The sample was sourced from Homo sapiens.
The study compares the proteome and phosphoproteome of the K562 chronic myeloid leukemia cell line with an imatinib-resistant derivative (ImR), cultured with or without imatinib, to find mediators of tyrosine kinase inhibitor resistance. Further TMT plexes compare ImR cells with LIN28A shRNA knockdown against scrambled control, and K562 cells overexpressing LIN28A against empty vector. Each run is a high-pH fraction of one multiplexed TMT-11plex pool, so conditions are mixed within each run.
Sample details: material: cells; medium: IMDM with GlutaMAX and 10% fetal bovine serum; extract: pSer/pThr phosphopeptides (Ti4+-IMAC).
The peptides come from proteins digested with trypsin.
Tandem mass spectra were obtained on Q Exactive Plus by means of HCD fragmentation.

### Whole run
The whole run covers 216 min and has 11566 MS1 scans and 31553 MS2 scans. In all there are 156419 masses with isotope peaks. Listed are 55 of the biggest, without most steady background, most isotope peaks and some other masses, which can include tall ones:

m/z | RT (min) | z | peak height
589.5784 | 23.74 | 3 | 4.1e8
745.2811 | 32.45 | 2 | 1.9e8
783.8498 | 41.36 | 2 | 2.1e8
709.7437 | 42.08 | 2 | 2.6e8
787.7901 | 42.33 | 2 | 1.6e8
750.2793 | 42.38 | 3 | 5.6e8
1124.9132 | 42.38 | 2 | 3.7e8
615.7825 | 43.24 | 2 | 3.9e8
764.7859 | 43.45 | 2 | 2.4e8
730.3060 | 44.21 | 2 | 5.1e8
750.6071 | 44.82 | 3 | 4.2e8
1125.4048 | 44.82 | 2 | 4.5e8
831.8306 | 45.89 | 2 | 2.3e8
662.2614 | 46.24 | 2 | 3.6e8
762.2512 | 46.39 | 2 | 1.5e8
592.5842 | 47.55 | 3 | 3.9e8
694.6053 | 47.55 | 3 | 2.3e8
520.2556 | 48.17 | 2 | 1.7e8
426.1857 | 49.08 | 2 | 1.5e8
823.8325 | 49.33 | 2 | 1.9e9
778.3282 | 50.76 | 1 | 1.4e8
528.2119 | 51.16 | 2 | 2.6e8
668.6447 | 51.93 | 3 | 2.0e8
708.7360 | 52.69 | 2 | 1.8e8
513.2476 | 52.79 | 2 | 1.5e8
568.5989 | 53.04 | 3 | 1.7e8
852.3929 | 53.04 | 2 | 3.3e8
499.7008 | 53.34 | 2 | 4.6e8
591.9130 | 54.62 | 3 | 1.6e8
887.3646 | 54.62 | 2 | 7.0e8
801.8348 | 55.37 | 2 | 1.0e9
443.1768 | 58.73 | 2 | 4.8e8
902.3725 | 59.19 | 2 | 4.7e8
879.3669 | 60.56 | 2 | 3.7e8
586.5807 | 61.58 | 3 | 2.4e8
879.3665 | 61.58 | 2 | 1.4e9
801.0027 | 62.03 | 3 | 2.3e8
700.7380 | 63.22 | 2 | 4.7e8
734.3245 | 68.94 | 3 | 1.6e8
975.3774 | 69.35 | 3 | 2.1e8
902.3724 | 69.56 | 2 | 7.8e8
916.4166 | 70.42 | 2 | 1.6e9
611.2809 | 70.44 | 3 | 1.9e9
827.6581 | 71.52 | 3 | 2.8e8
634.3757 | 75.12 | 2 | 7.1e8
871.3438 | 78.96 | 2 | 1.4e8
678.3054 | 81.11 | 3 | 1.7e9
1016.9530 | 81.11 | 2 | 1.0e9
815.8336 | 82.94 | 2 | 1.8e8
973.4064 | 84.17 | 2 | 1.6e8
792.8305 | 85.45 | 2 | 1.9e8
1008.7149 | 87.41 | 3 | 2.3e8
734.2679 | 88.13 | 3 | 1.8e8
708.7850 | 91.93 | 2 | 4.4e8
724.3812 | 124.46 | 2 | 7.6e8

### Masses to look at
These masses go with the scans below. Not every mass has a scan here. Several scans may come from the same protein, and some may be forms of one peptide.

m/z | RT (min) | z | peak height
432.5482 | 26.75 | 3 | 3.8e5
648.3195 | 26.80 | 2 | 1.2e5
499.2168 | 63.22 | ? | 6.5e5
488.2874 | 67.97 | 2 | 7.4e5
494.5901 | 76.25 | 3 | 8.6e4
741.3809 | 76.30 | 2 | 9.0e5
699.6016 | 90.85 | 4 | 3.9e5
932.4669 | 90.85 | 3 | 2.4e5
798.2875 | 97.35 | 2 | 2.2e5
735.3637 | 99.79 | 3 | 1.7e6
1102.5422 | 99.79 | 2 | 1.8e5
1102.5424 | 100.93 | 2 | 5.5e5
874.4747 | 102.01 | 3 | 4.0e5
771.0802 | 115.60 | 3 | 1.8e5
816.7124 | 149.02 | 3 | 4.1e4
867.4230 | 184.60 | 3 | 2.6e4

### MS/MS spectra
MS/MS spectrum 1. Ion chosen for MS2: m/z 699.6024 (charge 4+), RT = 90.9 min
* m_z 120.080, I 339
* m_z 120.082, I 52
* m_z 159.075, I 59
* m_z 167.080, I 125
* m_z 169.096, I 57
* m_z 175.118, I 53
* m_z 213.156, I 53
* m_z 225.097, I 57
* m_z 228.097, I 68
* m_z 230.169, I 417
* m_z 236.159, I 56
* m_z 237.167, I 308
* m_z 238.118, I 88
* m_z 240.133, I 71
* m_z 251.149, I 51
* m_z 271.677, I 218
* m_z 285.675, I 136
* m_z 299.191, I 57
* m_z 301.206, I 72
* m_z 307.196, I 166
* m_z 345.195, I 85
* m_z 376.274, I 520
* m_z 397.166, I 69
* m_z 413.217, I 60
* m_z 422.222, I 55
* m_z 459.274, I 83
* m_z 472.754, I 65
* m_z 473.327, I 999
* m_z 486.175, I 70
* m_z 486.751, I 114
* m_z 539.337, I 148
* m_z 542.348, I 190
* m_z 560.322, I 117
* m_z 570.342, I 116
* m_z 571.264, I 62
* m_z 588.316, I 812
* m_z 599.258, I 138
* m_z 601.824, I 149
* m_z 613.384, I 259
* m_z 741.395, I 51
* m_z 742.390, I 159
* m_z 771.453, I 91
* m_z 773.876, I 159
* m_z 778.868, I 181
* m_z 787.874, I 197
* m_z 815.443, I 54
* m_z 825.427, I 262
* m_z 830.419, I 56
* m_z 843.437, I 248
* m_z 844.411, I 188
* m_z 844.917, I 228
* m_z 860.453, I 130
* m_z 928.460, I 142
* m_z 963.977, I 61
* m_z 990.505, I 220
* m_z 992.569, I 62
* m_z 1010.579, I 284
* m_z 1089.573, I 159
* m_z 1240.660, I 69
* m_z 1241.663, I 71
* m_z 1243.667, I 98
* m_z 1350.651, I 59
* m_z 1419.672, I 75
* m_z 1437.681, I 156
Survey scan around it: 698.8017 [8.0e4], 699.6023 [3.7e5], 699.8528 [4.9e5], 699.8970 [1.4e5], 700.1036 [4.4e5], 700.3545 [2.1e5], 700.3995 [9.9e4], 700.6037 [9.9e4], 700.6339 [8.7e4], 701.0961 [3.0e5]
Identified fragments:
376.274  y1 +K[TMT6plex]
473.327  y2 +P
237.167  y2++
301.206  b1 +[TMT6plex]-A
459.274  b3 +TG
588.316  b4 +E
742.390  b6 +PG
843.437  b7 +T
990.505  b8 +F
1089.573  b9 +V
1350.651  b11 +C[Carbamidomethyl]T
1437.681  b12 +S
787.874  b13++ +H
844.411  b14++ +L
928.460  b16++ +PA
963.977  b17++ +A
542.348  y3-H3PO4
271.677  y3-H3PO4++
613.384  y4-H3PO4
307.196  y4-H3PO4++
771.453  y6-H3PO4
1010.579  y9-H3PO4
825.427  b7-H2O
1419.672  b12-H2O
778.868  b13-H2O++
560.322  a4
815.443  a7
159.075  internal TG
169.096  internal PA
225.097  internal SH
240.133  internal PAA
251.149  internal HL
486.175  internal C[Carbamidomethyl]TSH
120.080  imm F
230.169  cleaved tag
844.917  b14++ isotope
Best match: [TMT6plex]-ATGEPGTFVC[Carbamidomethyl]TSHLPAAASAS[Phospho]PK[TMT6plex]
Probability correct: 99%
Alternative assignments: none

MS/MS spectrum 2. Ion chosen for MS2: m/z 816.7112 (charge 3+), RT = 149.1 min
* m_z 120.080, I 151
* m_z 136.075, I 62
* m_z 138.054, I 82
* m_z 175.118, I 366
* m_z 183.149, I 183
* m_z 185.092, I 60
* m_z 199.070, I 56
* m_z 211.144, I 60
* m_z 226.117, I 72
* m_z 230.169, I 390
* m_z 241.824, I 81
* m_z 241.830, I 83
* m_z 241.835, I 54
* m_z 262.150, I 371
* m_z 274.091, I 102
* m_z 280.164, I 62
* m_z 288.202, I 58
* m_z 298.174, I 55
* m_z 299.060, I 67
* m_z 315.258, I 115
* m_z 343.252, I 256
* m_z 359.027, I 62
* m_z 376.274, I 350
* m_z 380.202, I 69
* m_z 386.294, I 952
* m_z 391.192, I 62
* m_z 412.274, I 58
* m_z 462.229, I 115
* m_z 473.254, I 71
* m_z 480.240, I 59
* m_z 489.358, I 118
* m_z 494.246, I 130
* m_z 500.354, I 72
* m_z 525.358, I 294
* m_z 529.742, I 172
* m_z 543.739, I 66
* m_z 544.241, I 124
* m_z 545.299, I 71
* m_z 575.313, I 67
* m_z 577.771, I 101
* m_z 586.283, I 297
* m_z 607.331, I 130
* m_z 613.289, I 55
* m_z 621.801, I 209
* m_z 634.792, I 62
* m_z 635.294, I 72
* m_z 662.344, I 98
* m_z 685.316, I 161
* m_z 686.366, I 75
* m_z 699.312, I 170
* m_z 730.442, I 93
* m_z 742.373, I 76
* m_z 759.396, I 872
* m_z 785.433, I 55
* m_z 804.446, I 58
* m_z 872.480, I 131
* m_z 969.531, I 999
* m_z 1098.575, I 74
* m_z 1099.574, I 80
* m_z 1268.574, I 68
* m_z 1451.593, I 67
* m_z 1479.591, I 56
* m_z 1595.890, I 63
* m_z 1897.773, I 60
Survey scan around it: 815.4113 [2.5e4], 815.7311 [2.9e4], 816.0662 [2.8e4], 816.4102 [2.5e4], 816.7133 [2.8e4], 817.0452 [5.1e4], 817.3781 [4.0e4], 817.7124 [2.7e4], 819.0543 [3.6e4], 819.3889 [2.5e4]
Identified fragments: -
Best match: no reliable match

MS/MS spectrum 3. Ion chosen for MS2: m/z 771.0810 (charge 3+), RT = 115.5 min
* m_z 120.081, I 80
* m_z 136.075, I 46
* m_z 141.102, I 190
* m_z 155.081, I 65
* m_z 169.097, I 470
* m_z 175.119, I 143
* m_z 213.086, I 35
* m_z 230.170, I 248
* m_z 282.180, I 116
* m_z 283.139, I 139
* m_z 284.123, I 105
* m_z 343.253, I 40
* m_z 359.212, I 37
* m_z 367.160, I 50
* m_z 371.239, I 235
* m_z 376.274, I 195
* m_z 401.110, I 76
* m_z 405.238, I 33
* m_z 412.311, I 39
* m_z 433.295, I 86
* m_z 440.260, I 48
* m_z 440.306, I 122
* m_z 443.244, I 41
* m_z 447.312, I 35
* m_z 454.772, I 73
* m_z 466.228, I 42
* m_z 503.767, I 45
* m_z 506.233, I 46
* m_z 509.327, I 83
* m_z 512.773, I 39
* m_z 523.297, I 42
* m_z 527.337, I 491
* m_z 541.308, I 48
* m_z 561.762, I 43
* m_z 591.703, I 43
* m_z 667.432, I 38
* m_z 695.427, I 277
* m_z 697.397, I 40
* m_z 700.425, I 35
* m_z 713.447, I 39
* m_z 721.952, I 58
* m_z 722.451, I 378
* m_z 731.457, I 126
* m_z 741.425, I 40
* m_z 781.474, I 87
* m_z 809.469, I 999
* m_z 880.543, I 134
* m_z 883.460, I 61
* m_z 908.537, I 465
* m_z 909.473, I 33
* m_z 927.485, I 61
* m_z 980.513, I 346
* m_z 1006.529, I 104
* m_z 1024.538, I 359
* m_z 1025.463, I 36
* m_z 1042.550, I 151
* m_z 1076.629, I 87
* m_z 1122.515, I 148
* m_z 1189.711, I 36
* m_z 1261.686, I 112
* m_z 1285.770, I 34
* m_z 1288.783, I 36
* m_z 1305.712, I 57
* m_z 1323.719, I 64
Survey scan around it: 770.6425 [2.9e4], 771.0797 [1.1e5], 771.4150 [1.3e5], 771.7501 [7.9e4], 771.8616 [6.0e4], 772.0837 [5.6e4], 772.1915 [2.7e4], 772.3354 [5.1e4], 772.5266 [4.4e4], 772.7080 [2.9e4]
Identified fragments:
175.119  y1 +R
371.239  y3 +PV
1025.463  y9
1122.515  y10 +P
561.762  y10++
440.306  b2 +[TMT6plex]-PL
527.337  b3 +S
695.427  b5 +PA
809.469  b6 +N
908.537  b7 +V
1076.629  b9 +PA
1189.711  b10 +L
440.260  y4-H3PO4
541.308  y5-H3PO4
741.425  y7-H3PO4
927.485  y9-H3PO4
1024.538  y10-H3PO4
512.773  y10-H3PO4++
1305.712  y13-H3PO4
509.327  b3-H2O
412.311  a2
667.432  a5
781.474  a6
880.543  a7
141.102  internal PA-CO
155.081  internal PG
169.097  internal PA
282.180  internal PAL
283.139  internal PAN
284.123  internal PGE
230.170  cleaved tag
Best match: [TMT6plex]-PLSPANVPALPGETVTS[Phospho]PVR
Probability correct: 99%
Alternative assignments: none

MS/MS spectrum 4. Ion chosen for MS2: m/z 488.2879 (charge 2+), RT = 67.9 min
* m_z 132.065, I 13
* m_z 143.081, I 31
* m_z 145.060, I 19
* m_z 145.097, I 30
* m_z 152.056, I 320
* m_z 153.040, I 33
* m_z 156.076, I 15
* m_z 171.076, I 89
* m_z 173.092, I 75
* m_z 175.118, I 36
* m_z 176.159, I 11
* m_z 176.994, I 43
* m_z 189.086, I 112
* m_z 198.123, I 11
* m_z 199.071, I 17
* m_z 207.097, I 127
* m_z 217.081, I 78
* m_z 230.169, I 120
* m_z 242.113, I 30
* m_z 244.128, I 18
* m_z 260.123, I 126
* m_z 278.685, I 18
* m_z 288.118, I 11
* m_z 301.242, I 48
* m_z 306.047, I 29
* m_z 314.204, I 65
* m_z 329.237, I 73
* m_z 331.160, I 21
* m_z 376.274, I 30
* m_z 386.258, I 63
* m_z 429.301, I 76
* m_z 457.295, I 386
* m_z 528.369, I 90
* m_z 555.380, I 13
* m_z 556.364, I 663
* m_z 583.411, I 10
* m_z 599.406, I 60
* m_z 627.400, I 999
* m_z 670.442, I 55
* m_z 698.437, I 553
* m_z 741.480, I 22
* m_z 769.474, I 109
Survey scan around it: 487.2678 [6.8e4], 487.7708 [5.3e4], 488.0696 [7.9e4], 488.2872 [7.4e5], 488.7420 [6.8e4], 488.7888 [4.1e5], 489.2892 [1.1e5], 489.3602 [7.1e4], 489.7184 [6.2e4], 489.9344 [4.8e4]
Identified fragments:
207.097  y2 +TS
329.237  b1 +[TMT6plex]-V
386.258  b2 +G
457.295  b3 +A
556.364  b4 +V
627.400  b5 +A
698.437  b6 +A
769.474  b7 +A
189.086  y2-H2O
260.123  y3-H2O
331.160  y4-H2O
301.242  a1
429.301  a3
528.369  a4
599.406  a5
670.442  a6
741.480  a7
143.081  internal AA
145.097  internal AT-CO
173.092  internal AT
244.128  internal AAT
230.169  cleaved tag
Best match: [TMT6plex]-VGAVAAATS
Probability correct: 99%
Alternative assignments: none

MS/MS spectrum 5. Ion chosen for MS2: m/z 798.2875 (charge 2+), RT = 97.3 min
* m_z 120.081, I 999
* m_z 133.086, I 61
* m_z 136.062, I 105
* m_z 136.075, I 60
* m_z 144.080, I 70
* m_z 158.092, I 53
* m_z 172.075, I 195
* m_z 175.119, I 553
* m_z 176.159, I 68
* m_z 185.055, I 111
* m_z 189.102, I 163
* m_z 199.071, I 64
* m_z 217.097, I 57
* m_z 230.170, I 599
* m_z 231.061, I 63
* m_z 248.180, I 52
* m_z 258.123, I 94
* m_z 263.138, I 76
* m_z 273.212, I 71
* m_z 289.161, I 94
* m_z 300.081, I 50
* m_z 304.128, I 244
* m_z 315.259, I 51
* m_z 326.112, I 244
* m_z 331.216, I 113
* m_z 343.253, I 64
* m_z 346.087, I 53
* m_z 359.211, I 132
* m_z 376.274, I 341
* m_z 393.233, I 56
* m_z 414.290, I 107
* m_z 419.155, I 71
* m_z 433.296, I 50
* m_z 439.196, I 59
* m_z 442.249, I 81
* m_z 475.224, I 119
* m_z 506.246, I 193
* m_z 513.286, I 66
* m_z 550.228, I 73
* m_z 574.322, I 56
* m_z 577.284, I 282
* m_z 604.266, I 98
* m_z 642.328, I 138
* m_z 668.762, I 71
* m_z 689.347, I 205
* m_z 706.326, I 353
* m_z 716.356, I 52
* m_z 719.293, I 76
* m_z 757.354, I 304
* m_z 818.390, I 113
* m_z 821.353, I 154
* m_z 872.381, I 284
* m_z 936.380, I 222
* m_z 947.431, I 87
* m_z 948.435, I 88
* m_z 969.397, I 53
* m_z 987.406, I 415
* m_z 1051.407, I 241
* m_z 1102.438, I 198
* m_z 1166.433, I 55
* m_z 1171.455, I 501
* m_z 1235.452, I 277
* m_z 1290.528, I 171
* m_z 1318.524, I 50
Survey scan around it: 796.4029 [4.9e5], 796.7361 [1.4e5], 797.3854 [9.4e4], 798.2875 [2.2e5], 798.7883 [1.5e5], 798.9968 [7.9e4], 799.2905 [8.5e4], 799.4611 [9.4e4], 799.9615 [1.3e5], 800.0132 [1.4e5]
Identified fragments:
263.138  y2 +FP
359.211  b1 +[TMT6plex]-E
506.246  b2 +M[Oxidation]
577.284  b3 +A
706.326  b4 +E
821.353  b5 +D
936.380  b6 +D
1051.407  b7 +D
1166.433  b8 +D
442.249  b2-CH4SO
513.286  b3-CH4SO
642.328  b4-CH4SO
757.354  b5-CH4SO
872.381  b6-CH4SO
987.406  b7-CH4SO
1102.438  b8-CH4SO
1235.452  b9-H3PO4
331.216  a1
346.087  internal DDD
120.081  imm F
230.170  cleaved tag
Best match: [TMT6plex]-EM[Oxidation]AEDDDDS[Phospho]FP
Probability correct: 99%
Alternative assignments: none

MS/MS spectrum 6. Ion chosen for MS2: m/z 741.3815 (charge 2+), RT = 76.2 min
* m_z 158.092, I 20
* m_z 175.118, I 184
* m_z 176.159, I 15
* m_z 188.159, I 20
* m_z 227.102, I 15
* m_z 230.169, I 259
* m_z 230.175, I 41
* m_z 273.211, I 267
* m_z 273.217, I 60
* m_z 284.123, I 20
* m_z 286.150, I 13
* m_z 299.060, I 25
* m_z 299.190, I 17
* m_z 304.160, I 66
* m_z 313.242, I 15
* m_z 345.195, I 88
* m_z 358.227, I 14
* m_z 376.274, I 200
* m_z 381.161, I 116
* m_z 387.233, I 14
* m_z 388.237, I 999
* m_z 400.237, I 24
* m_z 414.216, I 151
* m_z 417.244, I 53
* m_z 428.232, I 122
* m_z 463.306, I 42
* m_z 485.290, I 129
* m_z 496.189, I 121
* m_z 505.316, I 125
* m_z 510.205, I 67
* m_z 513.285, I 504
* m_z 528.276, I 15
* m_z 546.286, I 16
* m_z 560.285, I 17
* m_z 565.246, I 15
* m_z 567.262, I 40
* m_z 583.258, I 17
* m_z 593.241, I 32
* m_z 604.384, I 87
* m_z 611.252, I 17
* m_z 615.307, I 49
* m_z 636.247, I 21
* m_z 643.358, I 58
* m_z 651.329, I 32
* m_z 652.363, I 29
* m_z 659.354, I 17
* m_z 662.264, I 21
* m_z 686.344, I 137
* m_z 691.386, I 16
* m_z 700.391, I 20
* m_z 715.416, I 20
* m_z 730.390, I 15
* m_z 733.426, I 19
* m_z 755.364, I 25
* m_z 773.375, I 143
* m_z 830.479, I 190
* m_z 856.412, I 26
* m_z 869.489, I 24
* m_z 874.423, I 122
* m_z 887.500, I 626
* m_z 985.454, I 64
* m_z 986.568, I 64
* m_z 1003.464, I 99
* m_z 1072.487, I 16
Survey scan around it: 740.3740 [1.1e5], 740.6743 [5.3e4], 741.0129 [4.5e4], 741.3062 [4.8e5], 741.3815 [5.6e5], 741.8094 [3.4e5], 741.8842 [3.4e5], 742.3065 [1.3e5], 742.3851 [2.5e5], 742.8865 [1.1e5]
Identified fragments:
376.274  y1 +K[TMT6plex]
505.316  y2 +E
604.384  y3 +V
733.426  y4 +E
830.479  y5 +P
887.500  y6 +G
986.568  y7 +V
345.195  b1 +[TMT6plex]-D
496.189  b2 +C[Trioxidation]
715.416  y4-H2O
869.489  y6-H2O
560.285  y8-H2O++
567.262  a3
284.123  internal GPE
230.169  cleaved tag
Best match: [TMT6plex]-DC[Trioxidation]VGPEVEK[TMT6plex]
Probability correct: 90%
Alternative assignments: none

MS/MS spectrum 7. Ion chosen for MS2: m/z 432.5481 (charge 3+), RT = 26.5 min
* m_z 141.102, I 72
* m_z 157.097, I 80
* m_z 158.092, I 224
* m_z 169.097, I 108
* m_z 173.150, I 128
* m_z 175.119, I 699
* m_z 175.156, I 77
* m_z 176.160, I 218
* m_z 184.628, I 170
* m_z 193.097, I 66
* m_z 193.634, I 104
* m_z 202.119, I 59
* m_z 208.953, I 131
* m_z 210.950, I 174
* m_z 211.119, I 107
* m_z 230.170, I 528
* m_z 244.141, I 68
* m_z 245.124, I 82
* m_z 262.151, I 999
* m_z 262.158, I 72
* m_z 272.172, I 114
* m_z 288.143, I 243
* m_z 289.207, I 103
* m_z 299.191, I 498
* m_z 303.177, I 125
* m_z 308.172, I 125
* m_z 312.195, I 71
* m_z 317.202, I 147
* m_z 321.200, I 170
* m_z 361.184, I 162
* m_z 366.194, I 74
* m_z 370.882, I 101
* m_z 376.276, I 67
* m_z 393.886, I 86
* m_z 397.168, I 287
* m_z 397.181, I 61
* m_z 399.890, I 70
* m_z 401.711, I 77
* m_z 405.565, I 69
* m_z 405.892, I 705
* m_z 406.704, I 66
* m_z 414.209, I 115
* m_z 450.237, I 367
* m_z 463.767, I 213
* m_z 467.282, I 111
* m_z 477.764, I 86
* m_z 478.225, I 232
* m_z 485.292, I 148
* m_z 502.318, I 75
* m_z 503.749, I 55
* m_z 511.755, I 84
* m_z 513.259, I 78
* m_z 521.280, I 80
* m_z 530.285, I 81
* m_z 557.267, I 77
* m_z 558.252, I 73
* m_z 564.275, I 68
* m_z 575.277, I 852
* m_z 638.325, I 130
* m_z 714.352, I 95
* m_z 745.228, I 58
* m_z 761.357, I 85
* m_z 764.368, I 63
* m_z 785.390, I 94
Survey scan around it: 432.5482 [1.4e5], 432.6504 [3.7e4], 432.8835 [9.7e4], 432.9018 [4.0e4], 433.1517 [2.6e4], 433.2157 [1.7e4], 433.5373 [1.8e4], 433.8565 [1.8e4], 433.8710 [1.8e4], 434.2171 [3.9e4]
Identified fragments:
175.119  y1 +R
262.151  y2 +S
478.225  y4 +SE
575.277  y5 +P
288.143  y5++
366.194  y6++ +R
401.711  y7++ +A
450.237  y8++ +P
397.168  b1 +[TMT6plex]-S[Phospho]
361.184  b4++ +PAR
158.092  y1-NH3
244.141  y2-H2O
245.124  y2-NH3
557.267  y5-H2O
558.252  y5-NH3
714.352  y6-NH3
785.390  y7-NH3
467.282  b3-H3PO4
312.195  b4-H3PO4++
399.890  prec-H3PO4+++
141.102  internal PA-CO
169.097  internal PA
638.325  internal PARPSE
230.170  cleaved tag
Best match: [TMT6plex]-S[Phospho]PARPSESR
Probability correct: 99%
Alternative assignments: none

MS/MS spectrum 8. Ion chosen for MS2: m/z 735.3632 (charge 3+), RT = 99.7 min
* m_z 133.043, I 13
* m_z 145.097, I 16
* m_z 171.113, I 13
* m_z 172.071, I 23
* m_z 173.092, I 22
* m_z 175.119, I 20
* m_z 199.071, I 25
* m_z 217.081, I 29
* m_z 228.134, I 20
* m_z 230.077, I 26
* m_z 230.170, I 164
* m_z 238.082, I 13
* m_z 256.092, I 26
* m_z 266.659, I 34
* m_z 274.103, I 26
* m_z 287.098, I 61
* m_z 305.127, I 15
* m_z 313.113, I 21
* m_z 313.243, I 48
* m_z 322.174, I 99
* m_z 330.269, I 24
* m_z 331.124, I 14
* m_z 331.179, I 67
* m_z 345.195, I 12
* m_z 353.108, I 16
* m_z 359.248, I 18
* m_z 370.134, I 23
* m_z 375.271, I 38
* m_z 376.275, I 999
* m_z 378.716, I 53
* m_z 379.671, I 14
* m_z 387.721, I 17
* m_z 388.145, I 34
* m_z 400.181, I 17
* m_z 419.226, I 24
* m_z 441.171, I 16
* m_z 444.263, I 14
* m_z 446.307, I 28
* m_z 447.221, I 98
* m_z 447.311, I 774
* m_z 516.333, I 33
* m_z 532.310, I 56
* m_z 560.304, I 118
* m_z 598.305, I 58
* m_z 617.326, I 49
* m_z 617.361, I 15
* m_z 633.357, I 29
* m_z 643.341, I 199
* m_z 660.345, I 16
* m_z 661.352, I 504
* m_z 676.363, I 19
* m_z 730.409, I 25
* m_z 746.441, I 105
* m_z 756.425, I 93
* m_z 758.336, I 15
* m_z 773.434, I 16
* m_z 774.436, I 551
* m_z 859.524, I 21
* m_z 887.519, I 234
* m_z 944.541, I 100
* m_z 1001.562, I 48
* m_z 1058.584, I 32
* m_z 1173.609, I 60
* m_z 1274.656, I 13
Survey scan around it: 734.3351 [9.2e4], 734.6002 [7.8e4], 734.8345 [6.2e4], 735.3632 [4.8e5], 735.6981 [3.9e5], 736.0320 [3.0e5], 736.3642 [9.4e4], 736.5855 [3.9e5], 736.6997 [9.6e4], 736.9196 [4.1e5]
Identified fragments:
376.275  y1 +K[TMT6plex]
447.311  y2 +A
598.305  y3 +C[Trioxidation]
758.336  y4 +C[Carbamidomethyl]
379.671  y4++
447.221  b2 +[TMT6plex]-GC[Carbamidomethyl]
560.304  b3 +I
661.352  b4 +T
774.436  b5 +I
887.519  b6 +I
944.541  b7 +G
1001.562  b8 +G
1058.584  b9 +G
1173.609  b10 +D
1274.656  b11 +T
359.248  y1-NH3
643.341  b4-H2O
756.425  b5-H2O
419.226  a2
532.310  a3
633.357  a4
746.441  a5
859.524  a6
145.097  internal TA-CO
171.113  internal IG
172.071  internal GGG
173.092  internal TA
199.071  internal DT-H2O
217.081  internal DT
228.134  internal IGG
230.077  internal GGD
256.092  internal GDT-H2O
274.103  internal GDT
287.098  internal GGGD
331.124  internal GGDT
133.043  imm C(cam)
230.170  cleaved tag
Best match: [TMT6plex]-GC[Carbamidomethyl]ITIIGGGDTATC[Carbamidomethyl]C[Trioxidation]AK[TMT6plex]
Probability correct: 90%
Alternative assignments: none

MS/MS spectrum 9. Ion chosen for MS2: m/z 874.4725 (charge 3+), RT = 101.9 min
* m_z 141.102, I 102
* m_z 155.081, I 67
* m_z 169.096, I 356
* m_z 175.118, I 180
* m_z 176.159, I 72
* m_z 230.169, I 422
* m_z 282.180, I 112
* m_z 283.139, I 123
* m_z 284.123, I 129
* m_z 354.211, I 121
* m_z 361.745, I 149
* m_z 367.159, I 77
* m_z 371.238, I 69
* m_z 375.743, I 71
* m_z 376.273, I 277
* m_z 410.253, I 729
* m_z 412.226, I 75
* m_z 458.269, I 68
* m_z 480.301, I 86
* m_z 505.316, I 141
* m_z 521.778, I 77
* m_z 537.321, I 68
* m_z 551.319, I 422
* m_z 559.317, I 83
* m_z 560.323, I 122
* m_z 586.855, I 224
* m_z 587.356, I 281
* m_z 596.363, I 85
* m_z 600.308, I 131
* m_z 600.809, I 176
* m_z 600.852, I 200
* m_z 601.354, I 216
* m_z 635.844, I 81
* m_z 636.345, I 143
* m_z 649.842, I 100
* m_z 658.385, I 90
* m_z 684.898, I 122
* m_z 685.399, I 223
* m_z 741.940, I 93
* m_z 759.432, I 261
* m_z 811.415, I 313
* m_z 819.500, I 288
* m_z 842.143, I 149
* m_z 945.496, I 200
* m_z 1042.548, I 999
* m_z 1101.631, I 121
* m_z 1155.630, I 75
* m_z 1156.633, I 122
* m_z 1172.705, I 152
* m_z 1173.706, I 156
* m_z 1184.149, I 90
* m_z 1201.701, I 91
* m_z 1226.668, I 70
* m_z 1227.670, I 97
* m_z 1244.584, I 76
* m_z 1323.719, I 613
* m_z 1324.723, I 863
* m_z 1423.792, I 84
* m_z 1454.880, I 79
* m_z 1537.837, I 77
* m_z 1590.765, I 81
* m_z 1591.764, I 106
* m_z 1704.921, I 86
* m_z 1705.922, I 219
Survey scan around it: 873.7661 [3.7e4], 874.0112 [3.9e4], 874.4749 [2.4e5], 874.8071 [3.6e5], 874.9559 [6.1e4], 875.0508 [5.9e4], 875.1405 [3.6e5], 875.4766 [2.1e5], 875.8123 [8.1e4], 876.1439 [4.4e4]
Identified fragments:
175.118  y1 +R
371.238  y3 +PV
458.269  y4 +S
559.317  y5 +T
658.385  y6 +V
759.432  y7 +T
945.496  y9 +GE
1042.548  y10 +P
521.778  y10++
1155.630  y11 +L
1226.668  y12 +A
1323.719  y13 +P
1704.921  y17
375.743  b5++
600.308  b9++
649.842  b10++ +V
354.211  y3-NH3
819.500  b6-H3PO4
410.253  b6-H3PO4++
1101.631  b9-H3PO4
551.319  b9-H3PO4++
600.852  b10-H3PO4++
684.898  b12-H3PO4++
141.102  internal PA-CO
155.081  internal PG
169.096  internal PA
282.180  internal PAL
283.139  internal PAN
284.123  internal PGE
230.169  cleaved tag
600.809  b9++ isotope
601.354  b10-H3PO4++ isotope
1227.670  y12 isotope
1324.723  y13 isotope
Best match: [TMT6plex]-PGRPLS[Phospho]PANVPALPGETVTSPVR
Probability correct: 99%
Alternative assignments: none

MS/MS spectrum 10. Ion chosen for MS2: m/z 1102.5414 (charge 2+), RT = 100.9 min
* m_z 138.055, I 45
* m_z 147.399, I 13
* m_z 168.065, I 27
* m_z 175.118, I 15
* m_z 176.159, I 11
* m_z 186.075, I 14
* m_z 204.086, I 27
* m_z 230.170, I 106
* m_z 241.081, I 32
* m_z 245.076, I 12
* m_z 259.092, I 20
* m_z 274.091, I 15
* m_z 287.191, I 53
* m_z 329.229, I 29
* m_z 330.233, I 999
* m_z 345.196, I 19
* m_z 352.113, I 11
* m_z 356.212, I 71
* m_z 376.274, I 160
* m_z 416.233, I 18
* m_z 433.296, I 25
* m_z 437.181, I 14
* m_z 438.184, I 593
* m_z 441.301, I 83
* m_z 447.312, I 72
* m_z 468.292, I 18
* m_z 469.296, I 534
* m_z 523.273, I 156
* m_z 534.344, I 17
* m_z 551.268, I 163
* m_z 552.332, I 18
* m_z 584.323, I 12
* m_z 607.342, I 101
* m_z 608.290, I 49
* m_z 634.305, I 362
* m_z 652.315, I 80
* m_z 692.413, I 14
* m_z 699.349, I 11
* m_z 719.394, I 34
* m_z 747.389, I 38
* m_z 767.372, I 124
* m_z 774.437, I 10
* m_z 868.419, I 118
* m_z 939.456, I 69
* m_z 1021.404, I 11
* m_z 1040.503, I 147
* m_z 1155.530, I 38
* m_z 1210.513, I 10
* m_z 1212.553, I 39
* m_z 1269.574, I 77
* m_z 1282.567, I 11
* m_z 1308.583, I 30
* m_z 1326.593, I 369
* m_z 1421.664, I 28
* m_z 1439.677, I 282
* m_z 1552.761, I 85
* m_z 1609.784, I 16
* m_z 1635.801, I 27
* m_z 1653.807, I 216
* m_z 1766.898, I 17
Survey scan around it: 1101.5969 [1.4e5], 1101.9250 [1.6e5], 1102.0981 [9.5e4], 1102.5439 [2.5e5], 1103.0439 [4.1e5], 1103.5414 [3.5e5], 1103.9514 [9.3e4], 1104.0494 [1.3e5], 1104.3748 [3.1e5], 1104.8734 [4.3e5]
Identified fragments:
376.274  y1 +K[TMT6plex]
447.312  y2 +A
607.342  y3 +C[Carbamidomethyl]
767.372  y4 +C[Carbamidomethyl]
868.419  y5 +T
939.456  y6 +A
1040.503  y7 +T
1155.530  y8 +D
1212.553  y9 +G
1269.574  y10 +G
1326.593  y11 +G
1439.677  y12 +I
1552.761  y13 +I
1653.807  y14 +T
1766.898  y15 +I
287.191  b1 +[TMT6plex]-G
438.184  b2 +C[Trioxidation]
551.268  b3 +I
652.315  b4 +T
1308.583  y11-H2O
1421.664  y12-H2O
1635.801  y14-H2O
634.305  b4-H2O
747.389  b5-H2O
523.273  a3
230.170  cleaved tag
Best match: [TMT6plex]-GC[Trioxidation]ITIIGGGDTATC[Carbamidomethyl]C[Carbamidomethyl]AK[TMT6plex]
Probability correct: 90%
Alternative assignments: none

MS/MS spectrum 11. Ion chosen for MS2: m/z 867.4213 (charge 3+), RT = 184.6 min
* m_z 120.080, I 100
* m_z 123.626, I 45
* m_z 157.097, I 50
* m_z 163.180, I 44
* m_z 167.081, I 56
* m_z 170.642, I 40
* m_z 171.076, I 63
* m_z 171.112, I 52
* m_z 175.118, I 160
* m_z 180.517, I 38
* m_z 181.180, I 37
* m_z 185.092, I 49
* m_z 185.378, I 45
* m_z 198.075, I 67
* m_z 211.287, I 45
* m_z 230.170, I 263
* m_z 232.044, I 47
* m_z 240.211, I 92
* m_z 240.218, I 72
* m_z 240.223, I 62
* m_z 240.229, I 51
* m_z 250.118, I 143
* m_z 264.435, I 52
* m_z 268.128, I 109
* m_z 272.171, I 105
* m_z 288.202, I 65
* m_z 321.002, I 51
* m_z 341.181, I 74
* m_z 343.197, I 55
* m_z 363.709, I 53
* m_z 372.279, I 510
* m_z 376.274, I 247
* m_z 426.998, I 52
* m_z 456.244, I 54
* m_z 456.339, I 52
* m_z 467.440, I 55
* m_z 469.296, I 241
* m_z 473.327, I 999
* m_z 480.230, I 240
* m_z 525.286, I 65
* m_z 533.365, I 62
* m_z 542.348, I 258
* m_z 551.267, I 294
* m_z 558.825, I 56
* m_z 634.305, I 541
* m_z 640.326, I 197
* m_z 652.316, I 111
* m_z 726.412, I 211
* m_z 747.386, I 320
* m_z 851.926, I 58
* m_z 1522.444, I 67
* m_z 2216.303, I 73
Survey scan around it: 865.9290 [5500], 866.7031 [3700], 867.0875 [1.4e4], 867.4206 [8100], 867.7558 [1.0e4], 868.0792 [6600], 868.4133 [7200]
Identified fragments: -
Best match: unknown

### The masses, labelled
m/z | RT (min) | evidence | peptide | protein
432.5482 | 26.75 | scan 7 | [TMT6plex]-S[Phospho]PARPSESR | MICALL2
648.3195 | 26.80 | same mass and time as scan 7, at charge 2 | [TMT6plex]-S[Phospho]PARPSESR | MICALL2
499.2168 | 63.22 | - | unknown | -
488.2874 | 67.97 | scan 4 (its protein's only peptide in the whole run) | [TMT6plex]-VGAVAAATS | PABPC4 (rests on one peptide)
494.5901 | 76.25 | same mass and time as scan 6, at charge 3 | [TMT6plex]-DC[Trioxidation]VGPEVEK[TMT6plex] | PGK1
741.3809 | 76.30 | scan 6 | [TMT6plex]-DC[Trioxidation]VGPEVEK[TMT6plex] | PGK1
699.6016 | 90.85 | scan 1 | [TMT6plex]-ATGEPGTFVC[Carbamidomethyl]TSHLPAAASAS[Phospho]PK[TMT6plex] | MICALL2
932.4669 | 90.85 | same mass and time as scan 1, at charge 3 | [TMT6plex]-ATGEPGTFVC[Carbamidomethyl]TSHLPAAASAS[Phospho]PK[TMT6plex] | MICALL2
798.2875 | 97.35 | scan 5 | [TMT6plex]-EM[Oxidation]AEDDDDS[Phospho]FP | PSMD3
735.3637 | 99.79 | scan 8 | [TMT6plex]-GC[Carbamidomethyl]ITIIGGGDTATC[Carbamidomethyl]C[Trioxidation]AK[TMT6plex] | PGK1
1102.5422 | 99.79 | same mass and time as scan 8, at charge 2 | [TMT6plex]-GC[Carbamidomethyl]ITIIGGGDTATC[Carbamidomethyl]C[Trioxidation]AK[TMT6plex] | PGK1
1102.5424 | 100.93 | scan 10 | [TMT6plex]-GC[Trioxidation]ITIIGGGDTATC[Carbamidomethyl]C[Carbamidomethyl]AK[TMT6plex] | PGK1
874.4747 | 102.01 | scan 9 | [TMT6plex]-PGRPLS[Phospho]PANVPALPGETVTSPVR | MICALL2
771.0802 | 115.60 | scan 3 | [TMT6plex]-PLSPANVPALPGETVTS[Phospho]PVR | MICALL2
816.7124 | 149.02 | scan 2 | unknown | -
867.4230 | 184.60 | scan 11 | unknown | -

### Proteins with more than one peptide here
- Scans 1, 3, 7 and 9: 4 peptides of MICAL-like protein 2 (MICALL2, Q8IY33). These scans cover residues 229-251, 318-326 and 707-729 of its 904 residues.
- Scans 6, 8 and 10: 2 peptides of Phosphoglycerate kinase 1 (PGK1, P00558). These scans cover residues 98-106 and 366-382 of its 417 residues.